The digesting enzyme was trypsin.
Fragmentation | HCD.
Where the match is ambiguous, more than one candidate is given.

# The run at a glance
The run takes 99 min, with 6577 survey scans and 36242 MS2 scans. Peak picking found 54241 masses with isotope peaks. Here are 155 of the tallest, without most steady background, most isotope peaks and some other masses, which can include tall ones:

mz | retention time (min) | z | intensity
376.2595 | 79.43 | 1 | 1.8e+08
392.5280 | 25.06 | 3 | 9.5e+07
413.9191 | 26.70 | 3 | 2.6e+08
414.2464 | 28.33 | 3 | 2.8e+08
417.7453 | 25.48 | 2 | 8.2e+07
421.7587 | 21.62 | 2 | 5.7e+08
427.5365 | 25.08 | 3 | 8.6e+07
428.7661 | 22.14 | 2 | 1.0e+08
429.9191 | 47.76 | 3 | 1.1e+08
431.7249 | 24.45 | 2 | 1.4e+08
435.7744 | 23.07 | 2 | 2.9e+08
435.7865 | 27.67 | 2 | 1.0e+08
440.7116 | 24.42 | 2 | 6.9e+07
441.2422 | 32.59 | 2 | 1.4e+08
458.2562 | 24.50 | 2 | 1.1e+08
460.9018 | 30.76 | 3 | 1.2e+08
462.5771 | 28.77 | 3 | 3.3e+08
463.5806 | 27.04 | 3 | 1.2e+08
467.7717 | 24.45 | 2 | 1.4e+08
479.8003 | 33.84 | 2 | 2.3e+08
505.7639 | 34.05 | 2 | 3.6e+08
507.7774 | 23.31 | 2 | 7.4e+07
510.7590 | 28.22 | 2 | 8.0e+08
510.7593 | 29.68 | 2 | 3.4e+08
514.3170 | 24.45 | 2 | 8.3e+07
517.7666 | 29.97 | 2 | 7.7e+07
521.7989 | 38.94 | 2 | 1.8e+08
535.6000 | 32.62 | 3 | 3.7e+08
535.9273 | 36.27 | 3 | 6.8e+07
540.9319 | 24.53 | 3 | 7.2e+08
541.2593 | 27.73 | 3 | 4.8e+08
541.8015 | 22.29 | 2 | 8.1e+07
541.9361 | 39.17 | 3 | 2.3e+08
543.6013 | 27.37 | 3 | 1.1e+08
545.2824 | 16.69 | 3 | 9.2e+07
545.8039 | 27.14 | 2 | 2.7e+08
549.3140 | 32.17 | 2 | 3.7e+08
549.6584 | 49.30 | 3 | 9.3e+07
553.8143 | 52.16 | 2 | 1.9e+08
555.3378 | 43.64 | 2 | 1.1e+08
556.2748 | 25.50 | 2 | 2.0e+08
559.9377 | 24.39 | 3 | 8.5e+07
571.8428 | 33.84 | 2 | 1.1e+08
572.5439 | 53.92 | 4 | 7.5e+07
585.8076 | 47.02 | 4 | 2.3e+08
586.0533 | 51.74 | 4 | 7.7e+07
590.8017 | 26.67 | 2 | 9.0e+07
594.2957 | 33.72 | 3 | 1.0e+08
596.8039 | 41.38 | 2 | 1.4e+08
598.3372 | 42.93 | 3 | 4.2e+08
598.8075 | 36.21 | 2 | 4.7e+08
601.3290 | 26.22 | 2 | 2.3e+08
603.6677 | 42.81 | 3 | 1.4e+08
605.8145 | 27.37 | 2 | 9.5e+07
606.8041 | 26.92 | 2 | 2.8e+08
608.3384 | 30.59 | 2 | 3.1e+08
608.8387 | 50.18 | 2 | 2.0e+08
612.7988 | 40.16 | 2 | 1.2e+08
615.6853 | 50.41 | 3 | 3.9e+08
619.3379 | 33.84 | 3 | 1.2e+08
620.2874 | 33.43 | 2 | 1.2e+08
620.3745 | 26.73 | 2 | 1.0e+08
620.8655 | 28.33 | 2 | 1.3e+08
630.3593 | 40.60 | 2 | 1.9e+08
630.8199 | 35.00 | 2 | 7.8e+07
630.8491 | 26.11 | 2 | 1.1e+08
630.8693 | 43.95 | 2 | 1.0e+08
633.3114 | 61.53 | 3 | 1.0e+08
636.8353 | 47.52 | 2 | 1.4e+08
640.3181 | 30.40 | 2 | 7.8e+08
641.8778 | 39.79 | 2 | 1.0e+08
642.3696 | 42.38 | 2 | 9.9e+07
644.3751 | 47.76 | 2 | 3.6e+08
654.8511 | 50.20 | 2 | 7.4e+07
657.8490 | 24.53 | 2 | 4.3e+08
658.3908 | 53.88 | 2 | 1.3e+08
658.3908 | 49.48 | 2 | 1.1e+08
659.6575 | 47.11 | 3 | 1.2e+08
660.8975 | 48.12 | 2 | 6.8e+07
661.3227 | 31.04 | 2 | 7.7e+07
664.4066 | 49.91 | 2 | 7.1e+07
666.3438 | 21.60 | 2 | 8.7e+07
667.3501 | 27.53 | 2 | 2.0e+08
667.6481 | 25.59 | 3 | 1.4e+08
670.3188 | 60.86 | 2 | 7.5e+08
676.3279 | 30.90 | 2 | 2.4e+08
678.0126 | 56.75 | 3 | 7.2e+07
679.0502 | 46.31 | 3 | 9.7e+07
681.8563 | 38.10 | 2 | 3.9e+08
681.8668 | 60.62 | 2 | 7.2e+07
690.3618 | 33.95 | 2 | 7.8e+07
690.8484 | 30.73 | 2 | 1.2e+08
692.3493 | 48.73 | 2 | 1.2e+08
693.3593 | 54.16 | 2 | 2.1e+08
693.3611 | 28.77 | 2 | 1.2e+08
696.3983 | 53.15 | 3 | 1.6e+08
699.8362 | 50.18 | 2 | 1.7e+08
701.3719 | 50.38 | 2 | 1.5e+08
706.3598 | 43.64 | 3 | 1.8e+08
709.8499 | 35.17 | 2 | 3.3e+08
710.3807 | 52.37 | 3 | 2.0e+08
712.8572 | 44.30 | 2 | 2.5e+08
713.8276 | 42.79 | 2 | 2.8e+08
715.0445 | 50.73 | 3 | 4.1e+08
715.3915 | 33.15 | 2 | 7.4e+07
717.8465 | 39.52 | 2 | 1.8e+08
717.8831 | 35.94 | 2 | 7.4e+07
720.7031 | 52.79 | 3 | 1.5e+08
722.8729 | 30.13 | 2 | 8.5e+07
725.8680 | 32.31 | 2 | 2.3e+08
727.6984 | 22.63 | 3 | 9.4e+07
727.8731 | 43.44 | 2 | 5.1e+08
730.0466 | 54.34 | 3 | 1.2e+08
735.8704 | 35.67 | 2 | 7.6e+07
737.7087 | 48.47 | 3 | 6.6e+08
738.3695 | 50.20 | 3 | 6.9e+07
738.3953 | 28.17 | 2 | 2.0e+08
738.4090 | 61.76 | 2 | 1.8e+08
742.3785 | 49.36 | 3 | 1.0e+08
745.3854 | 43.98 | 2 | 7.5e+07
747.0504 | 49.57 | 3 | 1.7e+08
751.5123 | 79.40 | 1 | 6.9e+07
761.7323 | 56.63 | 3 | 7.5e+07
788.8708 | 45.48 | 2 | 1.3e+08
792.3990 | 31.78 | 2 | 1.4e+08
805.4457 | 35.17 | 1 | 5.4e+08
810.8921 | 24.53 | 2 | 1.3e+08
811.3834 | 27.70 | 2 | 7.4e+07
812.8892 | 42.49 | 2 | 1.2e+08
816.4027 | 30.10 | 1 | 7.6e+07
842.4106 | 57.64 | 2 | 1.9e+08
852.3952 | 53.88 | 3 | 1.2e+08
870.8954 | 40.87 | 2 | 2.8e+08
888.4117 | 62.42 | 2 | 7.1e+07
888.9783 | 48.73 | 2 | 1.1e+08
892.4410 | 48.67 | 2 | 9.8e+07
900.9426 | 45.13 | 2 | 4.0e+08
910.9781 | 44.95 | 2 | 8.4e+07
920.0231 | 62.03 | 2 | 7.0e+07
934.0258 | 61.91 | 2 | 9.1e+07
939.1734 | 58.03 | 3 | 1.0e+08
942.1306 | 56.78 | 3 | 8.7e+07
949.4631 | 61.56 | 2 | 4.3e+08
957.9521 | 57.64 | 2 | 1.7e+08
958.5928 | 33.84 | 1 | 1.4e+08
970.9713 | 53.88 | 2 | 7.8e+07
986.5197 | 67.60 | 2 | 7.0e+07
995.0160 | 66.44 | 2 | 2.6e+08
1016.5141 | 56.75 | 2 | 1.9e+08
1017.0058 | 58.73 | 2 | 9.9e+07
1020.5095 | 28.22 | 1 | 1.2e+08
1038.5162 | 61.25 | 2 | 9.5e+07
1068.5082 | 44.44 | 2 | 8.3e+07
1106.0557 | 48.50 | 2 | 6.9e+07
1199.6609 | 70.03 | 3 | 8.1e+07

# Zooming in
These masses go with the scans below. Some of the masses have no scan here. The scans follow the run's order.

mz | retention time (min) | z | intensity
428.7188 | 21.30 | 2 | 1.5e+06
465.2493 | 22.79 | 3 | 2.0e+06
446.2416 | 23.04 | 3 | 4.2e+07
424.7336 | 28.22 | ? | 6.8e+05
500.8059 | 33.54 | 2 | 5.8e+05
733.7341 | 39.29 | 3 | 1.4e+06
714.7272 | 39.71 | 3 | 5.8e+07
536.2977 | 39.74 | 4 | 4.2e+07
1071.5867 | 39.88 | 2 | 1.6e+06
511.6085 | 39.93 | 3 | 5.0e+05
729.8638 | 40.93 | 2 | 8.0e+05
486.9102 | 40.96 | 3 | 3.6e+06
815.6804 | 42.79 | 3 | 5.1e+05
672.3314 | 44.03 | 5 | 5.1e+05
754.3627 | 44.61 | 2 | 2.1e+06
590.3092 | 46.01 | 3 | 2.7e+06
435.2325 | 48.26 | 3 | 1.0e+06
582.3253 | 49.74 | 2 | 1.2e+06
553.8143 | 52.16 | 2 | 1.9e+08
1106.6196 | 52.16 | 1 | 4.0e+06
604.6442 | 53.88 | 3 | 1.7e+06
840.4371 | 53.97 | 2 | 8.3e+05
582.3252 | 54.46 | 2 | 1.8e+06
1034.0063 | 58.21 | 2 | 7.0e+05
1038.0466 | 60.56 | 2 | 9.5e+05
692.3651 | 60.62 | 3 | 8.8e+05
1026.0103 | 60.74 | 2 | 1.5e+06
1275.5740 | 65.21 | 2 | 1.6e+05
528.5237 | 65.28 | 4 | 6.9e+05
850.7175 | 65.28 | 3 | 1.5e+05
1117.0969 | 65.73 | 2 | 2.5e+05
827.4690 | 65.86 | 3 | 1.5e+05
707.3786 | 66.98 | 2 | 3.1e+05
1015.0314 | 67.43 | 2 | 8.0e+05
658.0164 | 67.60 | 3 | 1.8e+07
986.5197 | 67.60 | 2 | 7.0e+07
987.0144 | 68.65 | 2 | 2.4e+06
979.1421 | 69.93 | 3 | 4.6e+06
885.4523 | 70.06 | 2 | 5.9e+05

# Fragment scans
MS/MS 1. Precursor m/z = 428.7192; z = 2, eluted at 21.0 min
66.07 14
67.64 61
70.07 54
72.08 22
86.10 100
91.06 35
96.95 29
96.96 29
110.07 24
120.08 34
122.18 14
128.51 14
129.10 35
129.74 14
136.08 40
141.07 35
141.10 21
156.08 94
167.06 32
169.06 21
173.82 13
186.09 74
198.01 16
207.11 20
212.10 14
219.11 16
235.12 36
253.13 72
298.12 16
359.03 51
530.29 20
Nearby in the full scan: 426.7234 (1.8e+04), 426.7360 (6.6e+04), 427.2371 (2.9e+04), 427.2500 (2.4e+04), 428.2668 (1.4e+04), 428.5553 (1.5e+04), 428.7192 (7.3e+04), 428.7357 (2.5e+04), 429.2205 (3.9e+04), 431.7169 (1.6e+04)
Top candidate: unknown

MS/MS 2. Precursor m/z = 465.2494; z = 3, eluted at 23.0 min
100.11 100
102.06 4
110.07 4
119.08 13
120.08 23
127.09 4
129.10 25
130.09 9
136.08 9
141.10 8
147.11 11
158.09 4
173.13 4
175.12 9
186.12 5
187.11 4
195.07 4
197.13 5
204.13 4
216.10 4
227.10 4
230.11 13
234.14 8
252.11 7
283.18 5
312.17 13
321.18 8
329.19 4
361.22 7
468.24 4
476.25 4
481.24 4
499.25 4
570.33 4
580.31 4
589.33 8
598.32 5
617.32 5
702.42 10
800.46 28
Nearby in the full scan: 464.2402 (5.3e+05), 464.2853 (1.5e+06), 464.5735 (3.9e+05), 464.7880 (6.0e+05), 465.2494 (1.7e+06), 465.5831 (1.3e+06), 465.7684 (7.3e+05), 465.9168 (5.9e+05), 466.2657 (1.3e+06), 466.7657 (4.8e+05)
Top candidate: K(cam)PESVLNTFSSK
Match confidence: 0.45
Close rivals: (cam)-KPESVLNTFSSK [0.25]
Fragment annotation for the first candidate: 102.06 imm(E) | 120.08 imm(F) | 129.10 y(1)-H2O+ | 130.09 y(1)-NH3+ | 147.11 y(1)+ | 234.14 y(2)+ | 283.18 b(2)+ | 321.18 y(3)+ | 468.24 y(4)+ | 476.25 internal LNTF | 481.24 b(4)-H2O+ | 499.25 b(4)+ | 570.33 a(5)+ | 580.31 b(5)-H2O+ | 598.32 b(5)+

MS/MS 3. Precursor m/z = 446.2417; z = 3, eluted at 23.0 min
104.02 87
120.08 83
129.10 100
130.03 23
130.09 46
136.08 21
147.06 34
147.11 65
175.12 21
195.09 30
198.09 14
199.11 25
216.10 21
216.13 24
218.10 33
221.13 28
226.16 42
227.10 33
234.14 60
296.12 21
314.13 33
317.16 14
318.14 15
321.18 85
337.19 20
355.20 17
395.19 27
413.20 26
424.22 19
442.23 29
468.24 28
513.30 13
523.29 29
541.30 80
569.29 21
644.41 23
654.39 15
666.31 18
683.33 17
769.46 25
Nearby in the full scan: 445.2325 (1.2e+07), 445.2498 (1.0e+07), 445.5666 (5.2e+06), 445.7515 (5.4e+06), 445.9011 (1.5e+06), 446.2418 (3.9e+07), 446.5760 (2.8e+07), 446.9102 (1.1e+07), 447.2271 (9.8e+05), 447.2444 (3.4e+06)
Top candidate: KPESVLNTFSSK
Match confidence: 0.99
Close rivals: none in contention
Fragment annotation: 120.08 imm(F) | 129.10 y(1)-H2O+ | 130.09 y(1)-NH3+ | 147.11 y(1)+ | 198.09 internal NT-H2O | 199.11 internal PE-CO | 216.10 internal NT | 216.13 y(2)-H2O+ | 226.16 b(2)+ | 227.10 internal PE | 234.14 y(2)+ | 296.12 internal PES-H2O | 314.13 internal PES | 321.18 y(3)+ | 337.19 b(3)-H2O+ | 355.20 b(3)+ | 413.20 internal PESV | 424.22 b(4)-H2O+ | 442.23 b(4)+ | 468.24 y(4)+ | 513.30 a(5)+ | 523.29 b(5)-H2O+ | 541.30 b(5)+ | 569.29 y(5)+ | 654.39 b(6)+ | 666.31 y(6)-NH3+ | 683.33 y(6)+

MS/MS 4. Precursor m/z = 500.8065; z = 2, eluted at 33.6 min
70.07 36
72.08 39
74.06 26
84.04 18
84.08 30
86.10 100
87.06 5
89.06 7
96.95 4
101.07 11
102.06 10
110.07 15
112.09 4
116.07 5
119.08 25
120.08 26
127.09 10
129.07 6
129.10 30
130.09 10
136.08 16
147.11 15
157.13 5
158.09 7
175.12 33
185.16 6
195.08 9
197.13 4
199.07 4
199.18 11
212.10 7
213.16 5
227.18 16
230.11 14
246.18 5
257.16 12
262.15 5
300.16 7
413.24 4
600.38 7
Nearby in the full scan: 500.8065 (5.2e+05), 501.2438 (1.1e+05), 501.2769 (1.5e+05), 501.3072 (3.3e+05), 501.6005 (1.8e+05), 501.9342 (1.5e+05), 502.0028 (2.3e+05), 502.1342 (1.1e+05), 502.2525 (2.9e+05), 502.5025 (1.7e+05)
Top candidate: TQLILDAVK
Match confidence: 0.90
Close rivals: none in contention
Fragment annotation: 72.08 imm(V) | 74.06 a(1)+ | 84.04 imm(Q-NH3) | 84.08 imm(K-NH3) | 86.10 imm(L/I) | 101.07 imm(Q) | 129.10 y(1)-H2O+ | 130.09 y(1)-NH3+ | 147.11 y(1)+ | 212.10 b(2)-H2O+ | 230.11 b(2)+ | 246.18 y(2)+ | 300.16 internal LDA | 413.24 internal ILDA

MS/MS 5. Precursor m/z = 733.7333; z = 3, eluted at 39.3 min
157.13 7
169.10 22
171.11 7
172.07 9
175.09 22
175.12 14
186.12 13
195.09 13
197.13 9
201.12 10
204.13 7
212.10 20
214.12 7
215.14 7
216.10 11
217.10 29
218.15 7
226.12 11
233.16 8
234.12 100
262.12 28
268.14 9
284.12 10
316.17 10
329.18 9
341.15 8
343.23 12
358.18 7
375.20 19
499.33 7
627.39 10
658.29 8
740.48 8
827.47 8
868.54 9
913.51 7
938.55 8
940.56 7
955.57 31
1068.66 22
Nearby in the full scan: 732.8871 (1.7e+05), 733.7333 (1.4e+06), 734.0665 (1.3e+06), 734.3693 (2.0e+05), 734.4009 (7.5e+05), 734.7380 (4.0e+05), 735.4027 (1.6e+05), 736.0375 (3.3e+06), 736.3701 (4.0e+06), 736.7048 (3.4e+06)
Top candidate: NFLAGDK(cam)DNVISQIQRPVK
Match confidence: 0.20
Close rivals: NFLAGD(cam)KDNVISQIQRPVK [0.10]; NFLAGDKD(cam)NVISQIQRPVK [0.05]
Fragment annotation for the first candidate: 186.12 internal NV-CO | 197.13 internal PV | 201.12 internal IS | 214.12 internal NV | 216.10 internal SQ | 234.12 a(2)+ | 262.12 b(2)+ | 329.18 internal ISQ | 343.23 y(3)+ | 358.18 b(3)-NH3+ | 375.20 b(3)+ | 499.33 y(4)+ | 627.39 y(5)+ | 740.48 y(6)+ | 868.54 y(7)+ | 938.55 y(8)-NH3+ | 955.57 y(8)+ | 1068.66 y(9)+

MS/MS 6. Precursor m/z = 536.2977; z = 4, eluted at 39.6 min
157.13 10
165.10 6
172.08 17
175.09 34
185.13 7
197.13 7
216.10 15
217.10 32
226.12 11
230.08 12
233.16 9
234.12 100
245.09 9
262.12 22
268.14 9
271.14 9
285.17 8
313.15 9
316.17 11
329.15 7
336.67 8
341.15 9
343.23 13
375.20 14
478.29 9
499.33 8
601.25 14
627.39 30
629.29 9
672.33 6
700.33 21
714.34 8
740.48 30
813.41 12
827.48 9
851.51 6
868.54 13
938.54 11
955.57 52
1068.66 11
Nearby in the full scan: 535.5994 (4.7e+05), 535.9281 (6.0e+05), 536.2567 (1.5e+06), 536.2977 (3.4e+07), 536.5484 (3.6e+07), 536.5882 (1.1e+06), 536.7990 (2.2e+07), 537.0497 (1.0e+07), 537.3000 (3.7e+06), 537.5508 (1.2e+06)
Top candidate: NFLAGDKDNVISQIQRPVK
Match confidence: 0.99
Close rivals: none in contention
Fragment annotation: 157.13 internal LA-CO | 185.13 internal LA | 197.13 internal PV | 216.10 internal SQ | 230.08 internal DN | 234.12 a(2)+ | 245.09 b(2)-NH3+ | 262.12 b(2)+ | 285.17 internal QR | 329.15 internal DNV | 343.23 y(3)+ | 375.20 b(3)+ | 478.29 y(8)++ | 499.33 y(4)+ | 627.39 y(5)+ | 740.48 y(6)+ | 851.51 y(7)-NH3+ | 868.54 y(7)+ | 938.54 y(8)-NH3+ | 955.57 y(8)+ | 1068.66 y(9)+

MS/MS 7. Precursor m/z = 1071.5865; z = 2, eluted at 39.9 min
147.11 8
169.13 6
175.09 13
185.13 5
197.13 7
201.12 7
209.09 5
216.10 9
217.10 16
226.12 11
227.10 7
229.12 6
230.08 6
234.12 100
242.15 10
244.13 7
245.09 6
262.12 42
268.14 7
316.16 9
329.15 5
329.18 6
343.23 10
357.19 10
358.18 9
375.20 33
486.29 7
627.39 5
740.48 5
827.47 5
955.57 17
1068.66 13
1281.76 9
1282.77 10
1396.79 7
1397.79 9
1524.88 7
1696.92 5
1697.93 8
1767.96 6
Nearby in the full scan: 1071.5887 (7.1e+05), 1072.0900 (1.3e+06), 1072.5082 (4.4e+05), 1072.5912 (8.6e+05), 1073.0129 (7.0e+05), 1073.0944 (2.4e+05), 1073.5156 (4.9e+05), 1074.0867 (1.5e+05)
Same neutral mass as scan 6, in a different charge state and at about the same time. Shared peaks include that scan's b(2)+, b(3)+, y(3)+, y(5)+, y(6)+, y(8)+ and y(9)+.
Top candidate: NFLAGDKDNVISQIQRPVK
Match confidence: 0.99
Close rivals: none in contention
Fragment annotation: 147.11 y(1)+ | 169.13 internal PV-CO | 185.13 internal LA | 197.13 internal PV | 201.12 internal IS | 216.10 internal SQ | 230.08 internal DN | 234.12 a(2)+ | 242.15 internal QI | 244.13 internal DK | 245.09 b(2)-NH3+ | 262.12 b(2)+ | 329.15 internal DNV | 329.18 internal ISQ | 343.23 y(3)+ | 357.19 b(3)-H2O+ | 358.18 b(3)-NH3+ | 375.20 b(3)+ | 627.39 y(5)+ | 740.48 y(6)+ | 955.57 y(8)+ | 1068.66 y(9)+ | 1281.76 y(11)+ | 1282.77 y(11)+ iso1 | 1396.79 y(12)+ | 1397.79 y(12)+ iso1 | 1524.88 y(13)+ | 1696.92 y(15)+ | 1697.93 y(15)+ iso1 | 1767.96 y(16)+

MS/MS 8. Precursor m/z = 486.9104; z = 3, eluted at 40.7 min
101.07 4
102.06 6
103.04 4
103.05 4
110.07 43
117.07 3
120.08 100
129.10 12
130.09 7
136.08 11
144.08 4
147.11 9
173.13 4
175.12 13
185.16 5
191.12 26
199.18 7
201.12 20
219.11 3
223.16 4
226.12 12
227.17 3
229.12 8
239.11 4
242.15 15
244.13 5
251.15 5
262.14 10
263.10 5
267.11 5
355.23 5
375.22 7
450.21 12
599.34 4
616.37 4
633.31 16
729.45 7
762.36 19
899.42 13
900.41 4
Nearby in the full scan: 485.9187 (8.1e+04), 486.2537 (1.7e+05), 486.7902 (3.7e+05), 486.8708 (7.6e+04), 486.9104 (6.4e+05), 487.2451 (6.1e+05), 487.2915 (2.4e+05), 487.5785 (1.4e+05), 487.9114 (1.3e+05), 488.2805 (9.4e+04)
Top candidate: AFDLLHEGQC(cam)LR
Match confidence: 0.90
Close rivals: none in contention
Fragment annotation: 101.07 imm(Q) | 102.06 imm(E) | 110.07 imm(H) | 120.08 imm(F) | 175.12 y(1)+ | 191.12 a(2)+ | 199.18 internal LL-CO | 201.12 internal DL-CO | 219.11 b(2)+ | 223.16 internal LH-CO | 227.17 internal LL | 229.12 internal DL | 239.11 internal HE-CO | 251.15 internal LH | 263.10 internal FD | 267.11 internal HE | 450.21 y(7)++ | 633.31 y(5)+ | 762.36 y(6)+ | 899.42 y(7)+

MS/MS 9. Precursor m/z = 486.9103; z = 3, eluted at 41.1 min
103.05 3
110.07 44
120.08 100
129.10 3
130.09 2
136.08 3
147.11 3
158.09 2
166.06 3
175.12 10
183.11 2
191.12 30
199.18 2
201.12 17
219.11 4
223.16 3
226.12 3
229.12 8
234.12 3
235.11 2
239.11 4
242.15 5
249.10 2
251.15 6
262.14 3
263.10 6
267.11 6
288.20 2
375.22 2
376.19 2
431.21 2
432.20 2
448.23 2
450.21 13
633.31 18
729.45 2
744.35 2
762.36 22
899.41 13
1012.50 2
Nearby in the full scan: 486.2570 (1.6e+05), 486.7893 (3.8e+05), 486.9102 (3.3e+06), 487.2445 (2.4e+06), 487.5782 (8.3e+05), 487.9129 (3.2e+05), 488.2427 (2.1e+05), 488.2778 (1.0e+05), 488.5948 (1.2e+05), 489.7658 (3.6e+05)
The same precursor as scan 8 and at about the same time. Shared peaks include that scan's b(2)+, y(1)+, y(5)+, y(6)+, y(7)+ and y(7)++.
Top candidate: AFDLLHEGQC(cam)LR
Match confidence: 0.99
Close rivals: none in contention
Fragment annotation: 110.07 imm(H) | 120.08 imm(F) | 158.09 y(1)-NH3+ | 175.12 y(1)+ | 191.12 a(2)+ | 201.12 internal DL-CO | 219.11 b(2)+ | 223.16 internal LH-CO | 229.12 internal DL | 235.11 internal FD-CO | 239.11 internal HE-CO | 249.10 internal HE-H2O | 251.15 internal LH | 263.10 internal FD | 267.11 internal HE | 288.20 y(2)+ | 376.19 internal FDL | 431.21 y(3)-NH3+ | 448.23 y(3)+ | 450.21 y(7)++ | 633.31 y(5)+ | 744.35 y(6)-H2O+ | 762.36 y(6)+ | 899.41 y(7)+ | 1012.50 y(8)+

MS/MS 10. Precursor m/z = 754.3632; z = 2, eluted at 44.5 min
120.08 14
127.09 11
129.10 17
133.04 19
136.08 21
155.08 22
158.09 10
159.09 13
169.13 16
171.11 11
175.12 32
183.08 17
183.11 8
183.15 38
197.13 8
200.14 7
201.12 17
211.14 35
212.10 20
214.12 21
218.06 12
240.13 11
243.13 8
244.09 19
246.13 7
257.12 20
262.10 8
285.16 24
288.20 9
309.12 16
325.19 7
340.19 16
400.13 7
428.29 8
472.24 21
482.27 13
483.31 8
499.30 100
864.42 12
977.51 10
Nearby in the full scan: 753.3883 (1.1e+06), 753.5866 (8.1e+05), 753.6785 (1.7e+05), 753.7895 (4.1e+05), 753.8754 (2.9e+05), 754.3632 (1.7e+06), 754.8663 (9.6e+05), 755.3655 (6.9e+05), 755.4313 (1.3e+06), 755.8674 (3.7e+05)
Top candidate: EAGC(cam)LLSYDPNLR
Match confidence: 0.90
Close rivals: none in contention
Fragment annotation: 133.04 imm(C(cam)) | 136.08 imm(Y) | 158.09 y(1)-NH3+ | 175.12 y(1)+ | 183.08 b(2)-H2O+ | 288.20 y(2)+ | 325.19 internal PNL | 400.13 b(4)-H2O+ | 482.27 y(4)-NH3+ | 499.30 y(4)+ | 864.42 y(7)+ | 977.51 y(8)+

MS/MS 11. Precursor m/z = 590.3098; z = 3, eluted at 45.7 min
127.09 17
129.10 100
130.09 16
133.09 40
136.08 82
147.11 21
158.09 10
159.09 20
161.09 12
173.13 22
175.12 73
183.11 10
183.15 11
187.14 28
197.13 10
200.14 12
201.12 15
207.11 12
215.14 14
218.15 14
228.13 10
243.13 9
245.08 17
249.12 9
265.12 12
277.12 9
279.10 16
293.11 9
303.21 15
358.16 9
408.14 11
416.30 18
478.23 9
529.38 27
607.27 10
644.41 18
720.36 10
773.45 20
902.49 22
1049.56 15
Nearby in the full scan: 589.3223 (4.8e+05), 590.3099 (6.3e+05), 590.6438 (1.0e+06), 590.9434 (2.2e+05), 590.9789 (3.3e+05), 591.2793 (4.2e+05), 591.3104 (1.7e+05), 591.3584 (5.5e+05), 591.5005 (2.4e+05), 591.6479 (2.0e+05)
Top candidate: KAYDELFEEDLLKR
Match confidence: 0.99
Close rivals: none in contention
Fragment annotation: 136.08 imm(Y) | 158.09 y(1)-NH3+ | 175.12 y(1)+ | 183.11 b(2)-NH3+ | 200.14 b(2)+ | 215.14 internal EL-CO | 243.13 internal EL | 245.08 internal DE | 249.12 internal FE-CO | 277.12 internal FE | 279.10 internal YD | 303.21 y(2)+ | 358.16 internal DEL | 408.14 internal YDE | 416.30 y(3)+ | 478.23 b(4)+ | 529.38 y(4)+ | 607.27 b(5)+ | 644.41 y(5)+ | 720.36 b(6)+ | 773.45 y(6)+ | 902.49 y(7)+ | 1049.56 y(8)+

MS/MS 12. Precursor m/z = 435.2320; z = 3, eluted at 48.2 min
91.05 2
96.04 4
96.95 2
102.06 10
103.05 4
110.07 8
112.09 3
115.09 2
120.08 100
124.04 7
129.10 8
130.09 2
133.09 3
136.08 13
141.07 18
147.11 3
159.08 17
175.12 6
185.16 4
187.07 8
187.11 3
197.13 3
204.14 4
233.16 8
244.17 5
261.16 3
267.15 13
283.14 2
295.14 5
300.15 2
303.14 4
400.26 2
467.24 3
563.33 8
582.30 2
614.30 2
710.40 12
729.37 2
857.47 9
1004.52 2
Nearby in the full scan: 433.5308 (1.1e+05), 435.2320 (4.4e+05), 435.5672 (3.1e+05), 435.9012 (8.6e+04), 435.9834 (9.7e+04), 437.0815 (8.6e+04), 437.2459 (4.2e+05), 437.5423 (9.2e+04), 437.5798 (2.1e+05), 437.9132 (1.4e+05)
Top candidate: GEIFFFYRPK
Match confidence: 0.99
Close rivals: none in contention
Fragment annotation: 102.06 imm(E) | 112.09 imm(R-NH3) | 120.08 imm(F) | 129.10 y(1)-H2O+ | 130.09 y(1)-NH3+ | 136.08 imm(Y) | 147.11 y(1)+ | 159.08 a(2)+ | 187.07 b(2)+ | 233.16 internal IF-CO | 244.17 y(2)+ | 261.16 internal IF | 267.15 internal FF-CO | 295.14 internal FF | 300.15 b(3)+ | 400.26 y(3)+ | 467.24 internal FYR | 563.33 y(4)+ | 614.30 internal FFYR | 710.40 y(5)+ | 857.47 y(6)+

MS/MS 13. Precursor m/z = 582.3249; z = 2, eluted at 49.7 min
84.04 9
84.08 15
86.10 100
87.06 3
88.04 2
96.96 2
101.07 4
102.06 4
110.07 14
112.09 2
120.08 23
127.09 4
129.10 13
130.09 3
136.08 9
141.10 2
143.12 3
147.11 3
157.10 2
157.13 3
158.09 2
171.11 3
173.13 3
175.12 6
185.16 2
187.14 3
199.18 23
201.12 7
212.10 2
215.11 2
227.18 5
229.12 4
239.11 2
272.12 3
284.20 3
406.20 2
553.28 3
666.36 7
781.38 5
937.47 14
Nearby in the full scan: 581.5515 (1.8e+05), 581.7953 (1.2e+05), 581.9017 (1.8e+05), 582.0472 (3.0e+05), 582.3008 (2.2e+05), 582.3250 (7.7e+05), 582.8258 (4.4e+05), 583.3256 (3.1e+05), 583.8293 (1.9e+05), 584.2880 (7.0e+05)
Top candidate: unassigned

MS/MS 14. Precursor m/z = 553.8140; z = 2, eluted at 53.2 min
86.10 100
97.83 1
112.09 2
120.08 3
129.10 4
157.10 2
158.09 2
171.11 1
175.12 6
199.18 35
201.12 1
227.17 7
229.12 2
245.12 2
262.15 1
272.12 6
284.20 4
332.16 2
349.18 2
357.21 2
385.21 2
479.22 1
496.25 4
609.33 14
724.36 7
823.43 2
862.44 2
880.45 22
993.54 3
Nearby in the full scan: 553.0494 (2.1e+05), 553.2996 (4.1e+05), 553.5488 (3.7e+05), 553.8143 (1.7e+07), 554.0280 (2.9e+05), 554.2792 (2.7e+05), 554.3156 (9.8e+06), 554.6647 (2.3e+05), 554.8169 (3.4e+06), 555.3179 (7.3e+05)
Top candidate: IIGVDLFSSR
Match confidence: 0.99
Close rivals: none in contention
Fragment annotation: 86.10 imm(L/I) | 112.09 imm(R-NH3) | 120.08 imm(F) | 129.10 internal GV-CO | 157.10 internal GV | 158.09 y(1)-NH3+ | 171.11 internal IG | 175.12 y(1)+ | 199.18 a(2)+ | 201.12 internal DL-CO | 227.17 b(2)+ | 229.12 internal DL | 245.12 y(2)-NH3+ | 262.15 y(2)+ | 272.12 internal GVD | 284.20 b(3)+ | 332.16 y(3)-NH3+ | 349.18 y(3)+ | 385.21 internal IGVD | 479.22 y(4)-NH3+ | 496.25 y(4)+ | 609.33 y(5)+ | 724.36 y(6)+ | 823.43 y(7)+ | 862.44 y(8)-H2O+ | 880.45 y(8)+ | 993.54 y(9)+

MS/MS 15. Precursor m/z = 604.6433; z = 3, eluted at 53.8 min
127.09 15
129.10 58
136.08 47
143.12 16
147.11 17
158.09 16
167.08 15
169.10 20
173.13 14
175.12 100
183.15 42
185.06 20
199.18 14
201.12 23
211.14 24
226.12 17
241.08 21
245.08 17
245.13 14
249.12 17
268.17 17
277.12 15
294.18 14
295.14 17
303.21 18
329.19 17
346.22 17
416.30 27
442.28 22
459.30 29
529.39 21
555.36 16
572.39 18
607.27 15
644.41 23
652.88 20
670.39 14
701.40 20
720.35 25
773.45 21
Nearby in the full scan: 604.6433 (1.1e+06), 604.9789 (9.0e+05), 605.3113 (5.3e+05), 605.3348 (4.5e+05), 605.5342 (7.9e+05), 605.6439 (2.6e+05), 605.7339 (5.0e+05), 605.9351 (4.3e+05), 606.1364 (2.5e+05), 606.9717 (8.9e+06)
Top candidate: no peptide assigned

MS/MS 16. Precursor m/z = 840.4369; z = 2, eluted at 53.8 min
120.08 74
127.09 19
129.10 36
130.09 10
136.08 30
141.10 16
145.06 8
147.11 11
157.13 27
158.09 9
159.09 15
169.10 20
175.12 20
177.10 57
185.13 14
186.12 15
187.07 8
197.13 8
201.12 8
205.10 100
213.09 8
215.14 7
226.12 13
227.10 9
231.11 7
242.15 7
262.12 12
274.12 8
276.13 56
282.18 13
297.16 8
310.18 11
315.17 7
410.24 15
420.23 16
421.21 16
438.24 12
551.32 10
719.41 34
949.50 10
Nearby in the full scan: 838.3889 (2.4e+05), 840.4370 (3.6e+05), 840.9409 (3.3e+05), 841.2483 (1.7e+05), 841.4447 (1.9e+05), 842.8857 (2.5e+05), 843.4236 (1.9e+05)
Top candidate: GFAIGN(deam)GLTEPAIQYK
Match confidence: 0.90
Close rivals: none in contention
Fragment annotation: 120.08 imm(F) | 129.10 y(1)-H2O+ | 130.09 y(1)-NH3+ | 136.08 imm(Y) | 141.10 internal PA-CO | 147.11 y(1)+ | 157.13 internal AI-CO | 169.10 internal PA | 177.10 a(2)+ | 185.13 internal AI | 197.13 internal LT-H2O | 205.10 b(2)+ | 215.14 internal LT | 227.10 internal EP | 242.15 internal IQ | 276.13 b(3)+ | 282.18 internal PAI | 310.18 y(2)+ | 410.24 internal PAIQ | 420.23 y(3)-H2O+ | 421.21 y(3)-NH3+ | 438.24 y(3)+ | 551.32 y(4)+ | 719.41 y(6)+ | 949.50 y(8)+

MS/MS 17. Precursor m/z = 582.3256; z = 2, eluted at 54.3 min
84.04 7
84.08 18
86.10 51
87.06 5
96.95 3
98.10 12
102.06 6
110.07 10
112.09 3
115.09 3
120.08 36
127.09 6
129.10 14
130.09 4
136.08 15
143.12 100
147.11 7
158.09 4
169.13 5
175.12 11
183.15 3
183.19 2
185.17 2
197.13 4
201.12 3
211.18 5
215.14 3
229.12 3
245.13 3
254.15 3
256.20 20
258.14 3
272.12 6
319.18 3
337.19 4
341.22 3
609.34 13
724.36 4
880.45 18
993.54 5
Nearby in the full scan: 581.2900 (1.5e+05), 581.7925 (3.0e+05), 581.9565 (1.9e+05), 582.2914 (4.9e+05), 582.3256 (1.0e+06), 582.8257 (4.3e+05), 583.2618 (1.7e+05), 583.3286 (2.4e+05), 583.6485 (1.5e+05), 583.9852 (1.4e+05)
Relative to scan 14, the neutral mass is about 57.02 Da heavier. The peaks in common include scan 14's y(1)+, y(5)+, y(6)+, y(8)+ and y(9)+. Shifted by that mass: scan 14's b(3)+ to 341.22.
Top candidate: (cam)-IIGVDLFSSR
Match confidence: 0.90
Close rivals: none in contention
Fragment annotation: 86.10 imm(L/I) | 112.09 imm(R-NH3) | 120.08 imm(F) | 143.12 a(1)+ | 158.09 y(1)-NH3+ | 175.12 y(1)+ | 201.12 internal DL-CO | 229.12 internal DL | 245.13 y(2)-NH3+ | 256.20 a(2)+ | 272.12 internal GVD | 341.22 b(3)+ | 609.34 y(5)+ | 724.36 y(6)+ | 880.45 y(8)+ | 993.54 y(9)+

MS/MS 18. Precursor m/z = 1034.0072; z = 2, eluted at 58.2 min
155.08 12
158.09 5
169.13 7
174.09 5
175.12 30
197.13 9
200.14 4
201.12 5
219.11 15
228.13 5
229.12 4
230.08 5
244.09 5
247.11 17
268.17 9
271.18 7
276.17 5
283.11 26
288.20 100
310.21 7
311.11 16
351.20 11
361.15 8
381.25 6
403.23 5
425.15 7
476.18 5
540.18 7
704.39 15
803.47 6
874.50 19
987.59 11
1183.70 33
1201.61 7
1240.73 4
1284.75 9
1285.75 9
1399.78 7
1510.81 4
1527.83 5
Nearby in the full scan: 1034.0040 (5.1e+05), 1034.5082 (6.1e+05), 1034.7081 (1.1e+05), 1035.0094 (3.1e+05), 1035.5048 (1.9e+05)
Top candidate: M(ox)YNDQDTPVIAVSLTDIR
Match confidence: 0.99
Close rivals: none in contention
Fragment annotation: 158.09 y(1)-NH3+ | 169.13 internal PV-CO | 175.12 y(1)+ | 197.13 internal PV | 201.12 internal SL | 229.12 internal DI | 230.08 internal ND | 244.09 internal DQ | 247.11 b(2)-CH4SO+ | 271.18 y(2)-NH3+ | 283.11 a(2)+ | 288.20 y(2)+ | 310.21 internal PVI | 311.11 b(2)+ | 361.15 b(3)-CH4SO+ | 381.25 internal PVIA | 403.23 y(3)+ | 425.15 b(3)+ | 476.18 b(4)-CH4SO+ | 540.18 b(4)+ | 704.39 y(6)+ | 803.47 y(7)+ | 874.50 y(8)+ | 987.59 y(9)+ | 1183.70 y(11)+ | 1284.75 y(12)+ | 1285.75 y(12)+ iso1 | 1399.78 y(13)+ | 1510.81 y(14)-NH3+ | 1527.83 y(14)+

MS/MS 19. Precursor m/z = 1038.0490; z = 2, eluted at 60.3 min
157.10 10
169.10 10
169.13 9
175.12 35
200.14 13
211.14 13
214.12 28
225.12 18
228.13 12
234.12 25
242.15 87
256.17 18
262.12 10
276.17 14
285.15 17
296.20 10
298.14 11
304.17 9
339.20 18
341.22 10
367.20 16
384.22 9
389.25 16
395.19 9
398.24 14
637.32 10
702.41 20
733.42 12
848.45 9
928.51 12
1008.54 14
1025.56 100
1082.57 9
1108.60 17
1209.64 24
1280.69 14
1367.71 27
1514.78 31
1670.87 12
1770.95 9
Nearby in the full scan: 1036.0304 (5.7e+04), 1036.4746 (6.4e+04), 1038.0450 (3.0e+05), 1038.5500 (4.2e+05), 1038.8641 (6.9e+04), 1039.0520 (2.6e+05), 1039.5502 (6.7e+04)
Top candidate: IQVGVFSATM(ox)PPEALEITR
Match confidence: 0.99
Close rivals: none in contention
Fragment annotation: 157.10 internal VG | 175.12 y(1)+ | 200.14 internal QV-CO | 225.12 b(2)-NH3+ | 228.13 internal QV | 242.15 b(2)+ | 256.17 internal VGV | 276.17 y(2)+ | 285.15 internal QVG | 298.14 internal PEA | 304.17 internal GVF | 341.22 b(3)+ | 384.22 internal QVGV | 389.25 y(3)+ | 395.19 internal PPEA | 398.24 b(4)+ | 637.32 y(11)++ | 702.41 y(6)+ | 928.51 y(8)+ | 1008.54 y(9)-NH3+ | 1025.56 y(9)+ | 1108.60 y(10)-CH4SO+ | 1209.64 y(11)-CH4SO+ | 1367.71 y(13)-CH4SO+ | 1514.78 y(14)-CH4SO+ | 1670.87 y(16)-CH4SO+

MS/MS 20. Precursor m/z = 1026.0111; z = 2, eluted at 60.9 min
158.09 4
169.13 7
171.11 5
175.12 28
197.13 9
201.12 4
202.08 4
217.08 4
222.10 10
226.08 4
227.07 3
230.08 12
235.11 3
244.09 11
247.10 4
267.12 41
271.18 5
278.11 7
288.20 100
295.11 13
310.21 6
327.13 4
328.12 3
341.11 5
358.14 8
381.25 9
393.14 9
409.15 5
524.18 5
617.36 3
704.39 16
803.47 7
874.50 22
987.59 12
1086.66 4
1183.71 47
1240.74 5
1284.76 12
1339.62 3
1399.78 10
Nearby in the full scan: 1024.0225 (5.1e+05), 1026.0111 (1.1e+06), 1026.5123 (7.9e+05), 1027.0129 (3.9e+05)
Against scan 18, this peptide measures about 15.99 Da lighter. Shared peaks include scan 18's y(2)+, y(6)+, y(7)+, y(8)+, y(9)+, y(11)+, y(12)+ and y(13)+. Moved by the same mass: scan 18's b(2)+ to 295.11, b(3)+ to 409.15, b(4)+ to 524.18.
Top candidate: MYNDQDTPVIAVSLTDIR
Match confidence: 0.99
Close rivals: none in contention
Fragment annotation: 158.09 y(1)-NH3+ | 169.13 internal PV-CO | 171.11 internal AV | 175.12 y(1)+ | 197.13 internal PV | 201.12 internal SL | 202.08 internal ND-CO | 217.08 internal DT | 230.08 internal ND | 244.09 internal DQ | 267.12 a(2)+ | 271.18 y(2)-NH3+ | 278.11 internal YN | 288.20 y(2)+ | 295.11 b(2)+ | 310.21 internal PVI | 358.14 internal NDQ | 381.25 internal PVIA | 393.14 internal YND | 409.15 b(3)+ | 524.18 b(4)+ | 617.36 y(5)+ | 704.39 y(6)+ | 803.47 y(7)+ | 874.50 y(8)+ | 987.59 y(9)+ | 1086.66 y(10)+ | 1183.71 y(11)+ | 1284.76 y(12)+ | 1399.78 y(13)+

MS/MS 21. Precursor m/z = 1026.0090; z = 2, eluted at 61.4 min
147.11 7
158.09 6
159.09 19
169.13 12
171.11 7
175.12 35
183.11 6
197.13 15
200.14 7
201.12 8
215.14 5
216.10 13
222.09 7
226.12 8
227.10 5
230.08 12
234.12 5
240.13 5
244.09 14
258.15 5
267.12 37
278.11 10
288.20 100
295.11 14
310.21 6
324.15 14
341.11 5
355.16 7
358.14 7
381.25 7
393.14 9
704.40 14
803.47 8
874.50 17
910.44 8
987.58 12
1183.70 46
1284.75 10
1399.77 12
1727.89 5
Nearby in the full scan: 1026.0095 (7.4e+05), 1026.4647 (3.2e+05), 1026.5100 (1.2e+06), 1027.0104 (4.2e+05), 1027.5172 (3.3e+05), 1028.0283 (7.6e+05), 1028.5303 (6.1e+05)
Same precursor as scan 20 and at about the same time. Shared peaks include scan 20's y(2)+, y(6)+, y(7)+, y(8)+, y(9)+, y(11)+, y(12)+ and y(13)+.
Top candidate: MYNDQDTPVIAVSLTDIR
Match confidence: 0.99
Close rivals: none in contention
Fragment annotation: 158.09 y(1)-NH3+ | 169.13 internal PV-CO | 171.11 internal AV | 175.12 y(1)+ | 183.11 internal SL-H2O | 197.13 internal PV | 201.12 internal SL | 215.14 internal LT | 216.10 internal DQ-CO | 230.08 internal ND | 240.13 internal AVS-H2O | 244.09 internal DQ | 258.15 internal AVS | 267.12 a(2)+ | 278.11 internal YN | 288.20 y(2)+ | 295.11 b(2)+ | 310.21 internal PVI | 358.14 internal NDQ | 381.25 internal PVIA | 393.14 internal YND | 704.40 y(6)+ | 803.47 y(7)+ | 874.50 y(8)+ | 987.58 y(9)+ | 1183.70 y(11)+ | 1284.75 y(12)+ | 1399.77 y(13)+

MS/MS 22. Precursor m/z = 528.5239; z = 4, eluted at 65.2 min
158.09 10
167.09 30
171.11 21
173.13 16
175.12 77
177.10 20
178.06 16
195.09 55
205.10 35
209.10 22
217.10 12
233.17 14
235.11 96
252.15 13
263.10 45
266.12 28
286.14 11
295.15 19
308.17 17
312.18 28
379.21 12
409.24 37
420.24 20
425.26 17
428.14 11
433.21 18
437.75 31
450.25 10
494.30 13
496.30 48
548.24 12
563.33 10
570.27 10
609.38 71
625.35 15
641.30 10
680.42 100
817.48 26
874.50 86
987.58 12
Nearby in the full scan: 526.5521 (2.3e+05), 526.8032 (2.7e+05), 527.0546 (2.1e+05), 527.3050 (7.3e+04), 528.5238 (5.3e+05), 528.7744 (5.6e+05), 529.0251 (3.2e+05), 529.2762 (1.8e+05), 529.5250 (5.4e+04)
Top candidate: FGLDDNTVDFIGHALALHR
Match confidence: 0.99
Close rivals: none in contention
Fragment annotation: 158.09 y(1)-NH3+ | 167.09 internal GH-CO | 171.11 internal GL | 175.12 y(1)+ | 177.10 a(2)+ | 195.09 internal GH | 205.10 b(2)+ | 209.10 internal HA | 235.11 internal DF-CO | 263.10 internal DF | 266.12 internal GHA | 286.14 internal GLD | 295.15 y(2)-NH3+ | 308.17 internal IGH | 312.18 y(2)+ | 379.21 internal IGHA | 409.24 y(7)++ | 425.26 y(3)+ | 433.21 b(4)+ | 437.75 y(8)++ | 494.30 y(9)++ | 496.30 y(4)+ | 548.24 b(5)+ | 609.38 y(5)+ | 625.35 y(11)++ | 680.42 y(6)+ | 817.48 y(7)+ | 874.50 y(8)+ | 987.58 y(9)+

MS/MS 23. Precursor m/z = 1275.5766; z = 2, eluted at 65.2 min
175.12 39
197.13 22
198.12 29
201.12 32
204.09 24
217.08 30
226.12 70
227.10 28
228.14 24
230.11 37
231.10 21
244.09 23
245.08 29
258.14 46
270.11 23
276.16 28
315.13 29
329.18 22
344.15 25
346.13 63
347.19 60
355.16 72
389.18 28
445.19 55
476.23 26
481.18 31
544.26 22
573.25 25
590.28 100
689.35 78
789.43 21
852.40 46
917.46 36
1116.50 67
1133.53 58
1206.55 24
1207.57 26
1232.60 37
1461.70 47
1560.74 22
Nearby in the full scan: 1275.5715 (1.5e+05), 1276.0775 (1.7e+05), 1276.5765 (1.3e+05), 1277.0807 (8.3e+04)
Top candidate: GNWGTETDEVTQVTDEVVNEAEK
Match confidence: 0.90
Close rivals: none in contention
Fragment annotation: 201.12 internal VT | 217.08 internal TD | 228.14 internal QV | 230.11 internal TQ | 231.10 internal TE | 244.09 internal NE | 245.08 internal DE | 258.14 y(2)-H2O+ | 276.16 y(2)+ | 315.13 internal NEA | 329.18 y(3)-H2O+ | 344.15 internal DEV | 346.13 internal ETD | 347.19 y(3)+ | 445.19 internal TDEV | 476.23 y(4)+ | 573.25 y(5)-NH3+ | 590.28 y(5)+ | 689.35 y(6)+ | 917.46 y(8)+ | 1116.50 y(10)-NH3+ | 1133.53 y(10)+ | 1232.60 y(11)+ | 1461.70 y(13)+

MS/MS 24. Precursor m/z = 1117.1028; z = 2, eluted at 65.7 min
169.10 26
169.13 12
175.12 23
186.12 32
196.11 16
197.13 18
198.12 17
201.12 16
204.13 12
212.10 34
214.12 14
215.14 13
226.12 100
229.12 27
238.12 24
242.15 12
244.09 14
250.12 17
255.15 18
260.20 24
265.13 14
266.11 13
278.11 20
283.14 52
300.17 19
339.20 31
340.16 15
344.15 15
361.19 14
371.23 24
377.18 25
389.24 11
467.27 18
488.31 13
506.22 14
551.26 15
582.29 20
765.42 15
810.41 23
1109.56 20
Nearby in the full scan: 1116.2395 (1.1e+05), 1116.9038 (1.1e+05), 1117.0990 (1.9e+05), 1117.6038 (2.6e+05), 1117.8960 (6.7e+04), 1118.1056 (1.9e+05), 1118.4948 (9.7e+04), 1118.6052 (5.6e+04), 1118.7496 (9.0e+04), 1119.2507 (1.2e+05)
Top candidate: K(cam)NPQLQDLDIFVNYVEIK
Match confidence: 0.35
Close rivals: (cam)-KNPQLQDLDIFVNYVEIK [0.05]
Fragment annotation for the first candidate: 260.20 y(2)+ | 283.14 b(2)-NH3+ | 300.17 b(2)+ | 339.20 internal PQL | 340.16 internal NPQ | 344.15 internal DLD | 361.19 internal FVN | 371.23 y(3)-H2O+ | 377.18 internal VNY | 389.24 y(3)+ | 488.31 y(4)+ | 506.22 internal NYVE | 582.29 internal PQLQD | 765.42 y(6)+ | 1109.56 b(9)+

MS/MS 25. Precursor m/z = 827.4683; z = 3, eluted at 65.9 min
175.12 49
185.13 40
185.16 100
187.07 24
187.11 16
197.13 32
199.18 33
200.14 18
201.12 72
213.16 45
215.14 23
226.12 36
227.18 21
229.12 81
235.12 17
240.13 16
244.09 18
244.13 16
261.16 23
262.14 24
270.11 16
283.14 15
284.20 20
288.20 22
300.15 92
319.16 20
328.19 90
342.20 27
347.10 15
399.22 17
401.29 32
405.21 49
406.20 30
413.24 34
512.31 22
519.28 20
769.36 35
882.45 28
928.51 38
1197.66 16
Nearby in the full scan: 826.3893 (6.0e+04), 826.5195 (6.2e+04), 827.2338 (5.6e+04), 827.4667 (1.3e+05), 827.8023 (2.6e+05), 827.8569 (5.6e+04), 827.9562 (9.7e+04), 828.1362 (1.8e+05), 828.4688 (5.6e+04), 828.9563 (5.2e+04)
Top candidate: VLDLAIPVNRPGQLQSFLLSGN(deam)K
Match confidence: 0.35
Close rivals: none in contention
Fragment annotation: 185.16 a(2)+ | 213.16 b(2)+ | 244.13 y(2)-H2O+ | 262.14 y(2)+ | 283.14 internal PGQ | 300.15 internal DLA | 319.16 y(3)+ | 328.19 b(3)+ | 342.20 internal LDL | 406.20 y(4)+ | 413.24 internal LDLA | 512.31 b(5)+ | 519.28 y(5)+ | 928.51 y(17)++

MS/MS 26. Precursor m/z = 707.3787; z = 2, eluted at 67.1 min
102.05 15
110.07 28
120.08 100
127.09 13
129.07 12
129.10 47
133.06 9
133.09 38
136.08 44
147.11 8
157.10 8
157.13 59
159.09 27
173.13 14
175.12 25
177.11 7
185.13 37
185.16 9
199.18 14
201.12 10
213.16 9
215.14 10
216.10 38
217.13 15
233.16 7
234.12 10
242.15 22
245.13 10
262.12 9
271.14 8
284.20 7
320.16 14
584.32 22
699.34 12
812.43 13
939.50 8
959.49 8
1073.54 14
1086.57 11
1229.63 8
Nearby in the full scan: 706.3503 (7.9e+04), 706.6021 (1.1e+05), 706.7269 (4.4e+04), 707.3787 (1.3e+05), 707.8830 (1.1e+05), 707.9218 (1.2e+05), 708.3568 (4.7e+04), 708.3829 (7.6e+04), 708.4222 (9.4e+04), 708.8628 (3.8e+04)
Top candidate: AIGVNFIDVYFR
Match confidence: 0.99
Close rivals: none in contention
Fragment annotation: 120.08 imm(F) | 129.10 internal GV-CO | 136.08 imm(Y) | 157.10 internal GV | 157.13 a(2)+ | 175.12 y(1)+ | 185.13 b(2)+ | 234.12 internal NF-CO | 242.15 b(3)+ | 262.12 internal NF | 271.14 internal GVN | 584.32 y(4)+ | 699.34 y(5)+ | 812.43 y(6)+ | 959.49 y(7)+ | 1073.54 y(8)+ | 1229.63 y(10)+

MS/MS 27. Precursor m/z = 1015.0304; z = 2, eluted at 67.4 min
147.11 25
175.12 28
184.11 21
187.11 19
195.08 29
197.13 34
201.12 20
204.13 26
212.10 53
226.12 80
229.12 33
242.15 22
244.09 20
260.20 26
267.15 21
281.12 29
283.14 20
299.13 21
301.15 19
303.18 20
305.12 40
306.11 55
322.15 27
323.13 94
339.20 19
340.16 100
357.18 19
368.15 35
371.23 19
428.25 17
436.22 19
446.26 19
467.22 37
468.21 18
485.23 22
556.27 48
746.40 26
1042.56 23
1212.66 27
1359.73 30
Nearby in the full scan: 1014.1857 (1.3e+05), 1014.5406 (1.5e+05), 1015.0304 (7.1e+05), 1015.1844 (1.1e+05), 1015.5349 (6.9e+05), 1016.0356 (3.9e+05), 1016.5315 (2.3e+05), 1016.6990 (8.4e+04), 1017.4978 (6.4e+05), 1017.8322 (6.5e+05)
Top candidate: NPQLQDLDIFVNSVE(cam)IK
Match confidence: 0.35
Close rivals: none in contention
Fragment annotation: 147.11 y(1)+ | 184.11 a(2)+ | 195.08 b(2)-NH3+ | 212.10 b(2)+ | 260.20 y(2)+ | 283.14 internal VNS-H2O | 301.15 internal VNS | 322.15 b(3)-H2O+ | 323.13 b(3)-NH3+ | 339.20 internal PQL | 340.16 b(3)+ | 357.18 internal LQD | 428.25 y(3)-H2O+ | 436.22 b(4)-NH3+ | 446.26 y(3)+ | 485.23 internal QLQD | 746.40 y(6)+

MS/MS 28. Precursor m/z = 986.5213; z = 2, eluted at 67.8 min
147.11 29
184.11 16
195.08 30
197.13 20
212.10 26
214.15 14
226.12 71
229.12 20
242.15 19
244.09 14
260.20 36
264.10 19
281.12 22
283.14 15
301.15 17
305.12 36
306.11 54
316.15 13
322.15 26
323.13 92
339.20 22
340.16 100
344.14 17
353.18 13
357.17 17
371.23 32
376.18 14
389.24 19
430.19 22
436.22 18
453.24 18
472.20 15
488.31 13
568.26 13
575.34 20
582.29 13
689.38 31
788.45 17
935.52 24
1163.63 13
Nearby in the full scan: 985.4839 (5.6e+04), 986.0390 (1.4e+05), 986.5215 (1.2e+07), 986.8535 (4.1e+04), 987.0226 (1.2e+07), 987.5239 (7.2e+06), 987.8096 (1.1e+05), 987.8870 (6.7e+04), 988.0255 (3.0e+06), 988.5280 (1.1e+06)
Top candidate: NPQLQDLDIFVNSVEIK
Match confidence: 0.99
Close rivals: none in contention
Fragment annotation: 147.11 y(1)+ | 184.11 a(2)+ | 195.08 b(2)-NH3+ | 212.10 b(2)+ | 214.15 internal QL-CO | 226.12 internal PQ | 229.12 internal DL | 242.15 internal QL | 244.09 internal QD | 260.20 y(2)+ | 283.14 internal VNS-H2O | 301.15 internal VNS | 316.15 internal SVE | 322.15 b(3)-H2O+ | 323.13 b(3)-NH3+ | 339.20 internal PQL | 340.16 b(3)+ | 344.14 internal DLD | 357.17 internal LQD | 371.23 y(3)-H2O+ | 376.18 internal DIF | 389.24 y(3)+ | 430.19 internal NSVE | 436.22 b(4)-NH3+ | 453.24 b(4)+ | 472.20 internal QDLD | 488.31 y(4)+ | 575.34 y(5)+ | 582.29 internal PQLQD | 689.38 y(6)+ | 788.45 y(7)+ | 935.52 y(8)+ | 1163.63 y(10)+

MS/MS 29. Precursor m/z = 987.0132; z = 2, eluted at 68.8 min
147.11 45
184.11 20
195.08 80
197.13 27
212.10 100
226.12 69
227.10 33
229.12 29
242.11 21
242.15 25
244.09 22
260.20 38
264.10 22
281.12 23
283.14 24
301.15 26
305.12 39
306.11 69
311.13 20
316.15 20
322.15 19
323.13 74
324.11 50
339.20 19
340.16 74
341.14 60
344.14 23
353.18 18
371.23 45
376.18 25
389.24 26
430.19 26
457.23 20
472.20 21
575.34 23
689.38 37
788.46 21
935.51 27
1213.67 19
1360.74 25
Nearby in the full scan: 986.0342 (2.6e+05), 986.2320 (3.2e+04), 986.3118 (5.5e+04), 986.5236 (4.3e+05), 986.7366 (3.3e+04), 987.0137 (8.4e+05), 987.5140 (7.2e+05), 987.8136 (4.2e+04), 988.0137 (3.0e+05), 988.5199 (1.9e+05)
Top candidate: unidentified
Part of the spectrum fits: NPQLQDLDIFVNSVEIK [z=2] - 147.11 y(1)+ | 212.10 b(2)+ | 260.20 y(2)+ | 389.24 y(3)+ | 575.34 y(5)+ | 689.38 y(6)+ | 788.46 y(7)+ | 935.51 y(8)+

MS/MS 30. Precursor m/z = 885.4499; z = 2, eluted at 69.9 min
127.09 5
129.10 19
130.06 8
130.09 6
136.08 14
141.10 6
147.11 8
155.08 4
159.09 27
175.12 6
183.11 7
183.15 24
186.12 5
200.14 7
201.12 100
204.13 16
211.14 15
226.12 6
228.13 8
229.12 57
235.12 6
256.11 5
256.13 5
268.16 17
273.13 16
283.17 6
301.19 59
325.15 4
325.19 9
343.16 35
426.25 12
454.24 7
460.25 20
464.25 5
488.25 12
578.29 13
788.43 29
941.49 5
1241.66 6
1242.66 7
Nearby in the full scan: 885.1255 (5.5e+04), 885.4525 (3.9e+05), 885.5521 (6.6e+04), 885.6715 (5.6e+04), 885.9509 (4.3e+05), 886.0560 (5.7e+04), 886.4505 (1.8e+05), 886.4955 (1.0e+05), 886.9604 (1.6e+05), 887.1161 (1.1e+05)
Top candidate: DINWPLGWPIGGYPGK
Match confidence: 0.99
Close rivals: none in contention
Fragment annotation: 127.09 internal PG-CO | 129.10 y(1)-H2O+ | 130.09 y(1)-NH3+ | 136.08 imm(Y) | 147.11 y(1)+ | 155.08 internal PG | 159.09 imm(W) | 183.15 internal PL-CO | 186.12 y(2)-H2O+ | 200.14 internal IN-CO | 201.12 a(2)+ | 204.13 y(2)+ | 211.14 internal PL | 228.13 internal IN | 229.12 b(2)+ | 268.16 internal PLG | 283.17 y(3)-H2O+ | 301.19 y(3)+ | 325.15 b(3)-H2O+ | 325.19 internal PIGG | 343.16 b(3)+ | 454.24 internal WPLG | 464.25 y(4)+ | 488.25 internal PIGGY | 578.29 y(6)+ | 788.43 y(8)+ | 1241.66 y(12)+ | 1242.66 y(12)+ iso1

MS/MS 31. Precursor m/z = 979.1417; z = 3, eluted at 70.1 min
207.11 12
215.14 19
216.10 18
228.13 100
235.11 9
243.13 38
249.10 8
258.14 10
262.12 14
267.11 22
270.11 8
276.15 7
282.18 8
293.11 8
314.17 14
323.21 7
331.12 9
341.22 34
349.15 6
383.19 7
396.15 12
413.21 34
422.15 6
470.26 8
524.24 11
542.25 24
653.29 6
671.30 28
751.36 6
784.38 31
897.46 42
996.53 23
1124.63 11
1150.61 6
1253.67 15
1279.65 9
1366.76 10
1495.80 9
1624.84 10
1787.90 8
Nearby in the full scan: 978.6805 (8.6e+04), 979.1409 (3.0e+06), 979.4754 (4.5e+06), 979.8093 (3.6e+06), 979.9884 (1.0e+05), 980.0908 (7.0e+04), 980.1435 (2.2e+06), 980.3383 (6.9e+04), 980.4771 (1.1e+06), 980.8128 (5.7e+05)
Top candidate: not identified

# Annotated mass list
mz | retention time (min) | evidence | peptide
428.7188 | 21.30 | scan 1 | unlabelled
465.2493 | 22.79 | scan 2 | K(cam)PESVLNTFSSK (only a guess)
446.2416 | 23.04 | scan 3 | KPESVLNTFSSK
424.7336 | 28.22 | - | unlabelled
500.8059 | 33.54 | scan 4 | TQLILDAVK
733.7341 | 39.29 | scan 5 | NFLAGDK(cam)DNVISQIQRPVK (only a guess)
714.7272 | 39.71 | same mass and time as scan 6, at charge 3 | NFLAGDKDNVISQIQRPVK
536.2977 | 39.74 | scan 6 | NFLAGDKDNVISQIQRPVK
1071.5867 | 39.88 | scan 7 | NFLAGDKDNVISQIQRPVK
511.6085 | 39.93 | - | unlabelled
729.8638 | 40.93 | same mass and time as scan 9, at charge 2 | AFDLLHEGQC(cam)LR
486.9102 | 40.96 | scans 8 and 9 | AFDLLHEGQC(cam)LR
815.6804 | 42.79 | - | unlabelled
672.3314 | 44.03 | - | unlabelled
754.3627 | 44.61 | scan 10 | EAGC(cam)LLSYDPNLR
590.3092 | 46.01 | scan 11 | KAYDELFEEDLLKR
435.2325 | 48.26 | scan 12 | GEIFFFYRPK
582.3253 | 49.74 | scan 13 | unlabelled
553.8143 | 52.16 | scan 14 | IIGVDLFSSR
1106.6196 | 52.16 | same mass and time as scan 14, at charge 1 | IIGVDLFSSR
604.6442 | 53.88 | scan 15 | unlabelled
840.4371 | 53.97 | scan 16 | GFAIGN(deam)GLTEPAIQYK
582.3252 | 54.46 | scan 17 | (cam)-IIGVDLFSSR
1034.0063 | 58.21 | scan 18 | M(ox)YNDQDTPVIAVSLTDIR
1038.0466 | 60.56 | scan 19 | IQVGVFSATM(ox)PPEALEITR
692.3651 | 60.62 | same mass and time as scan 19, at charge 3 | IQVGVFSATM(ox)PPEALEITR
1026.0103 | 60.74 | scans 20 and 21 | MYNDQDTPVIAVSLTDIR
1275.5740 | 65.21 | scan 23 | GNWGTETDEVTQVTDEVVNEAEK
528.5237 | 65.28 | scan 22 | FGLDDNTVDFIGHALALHR
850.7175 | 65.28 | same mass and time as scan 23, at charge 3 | GNWGTETDEVTQVTDEVVNEAEK
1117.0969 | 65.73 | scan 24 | K(cam)NPQLQDLDIFVNYVEIK (only a guess)
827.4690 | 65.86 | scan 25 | VLDLAIPVNRPGQLQSFLLSGN(deam)K (only a guess)
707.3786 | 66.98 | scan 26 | AIGVNFIDVYFR
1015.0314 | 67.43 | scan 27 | NPQLQDLDIFVNSVE(cam)IK (only a guess)
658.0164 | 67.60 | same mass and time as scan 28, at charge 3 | NPQLQDLDIFVNSVEIK
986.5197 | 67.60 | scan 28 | NPQLQDLDIFVNSVEIK
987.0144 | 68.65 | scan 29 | unlabelled
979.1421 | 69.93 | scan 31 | unlabelled
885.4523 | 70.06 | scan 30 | DINWPLGWPIGGYPGK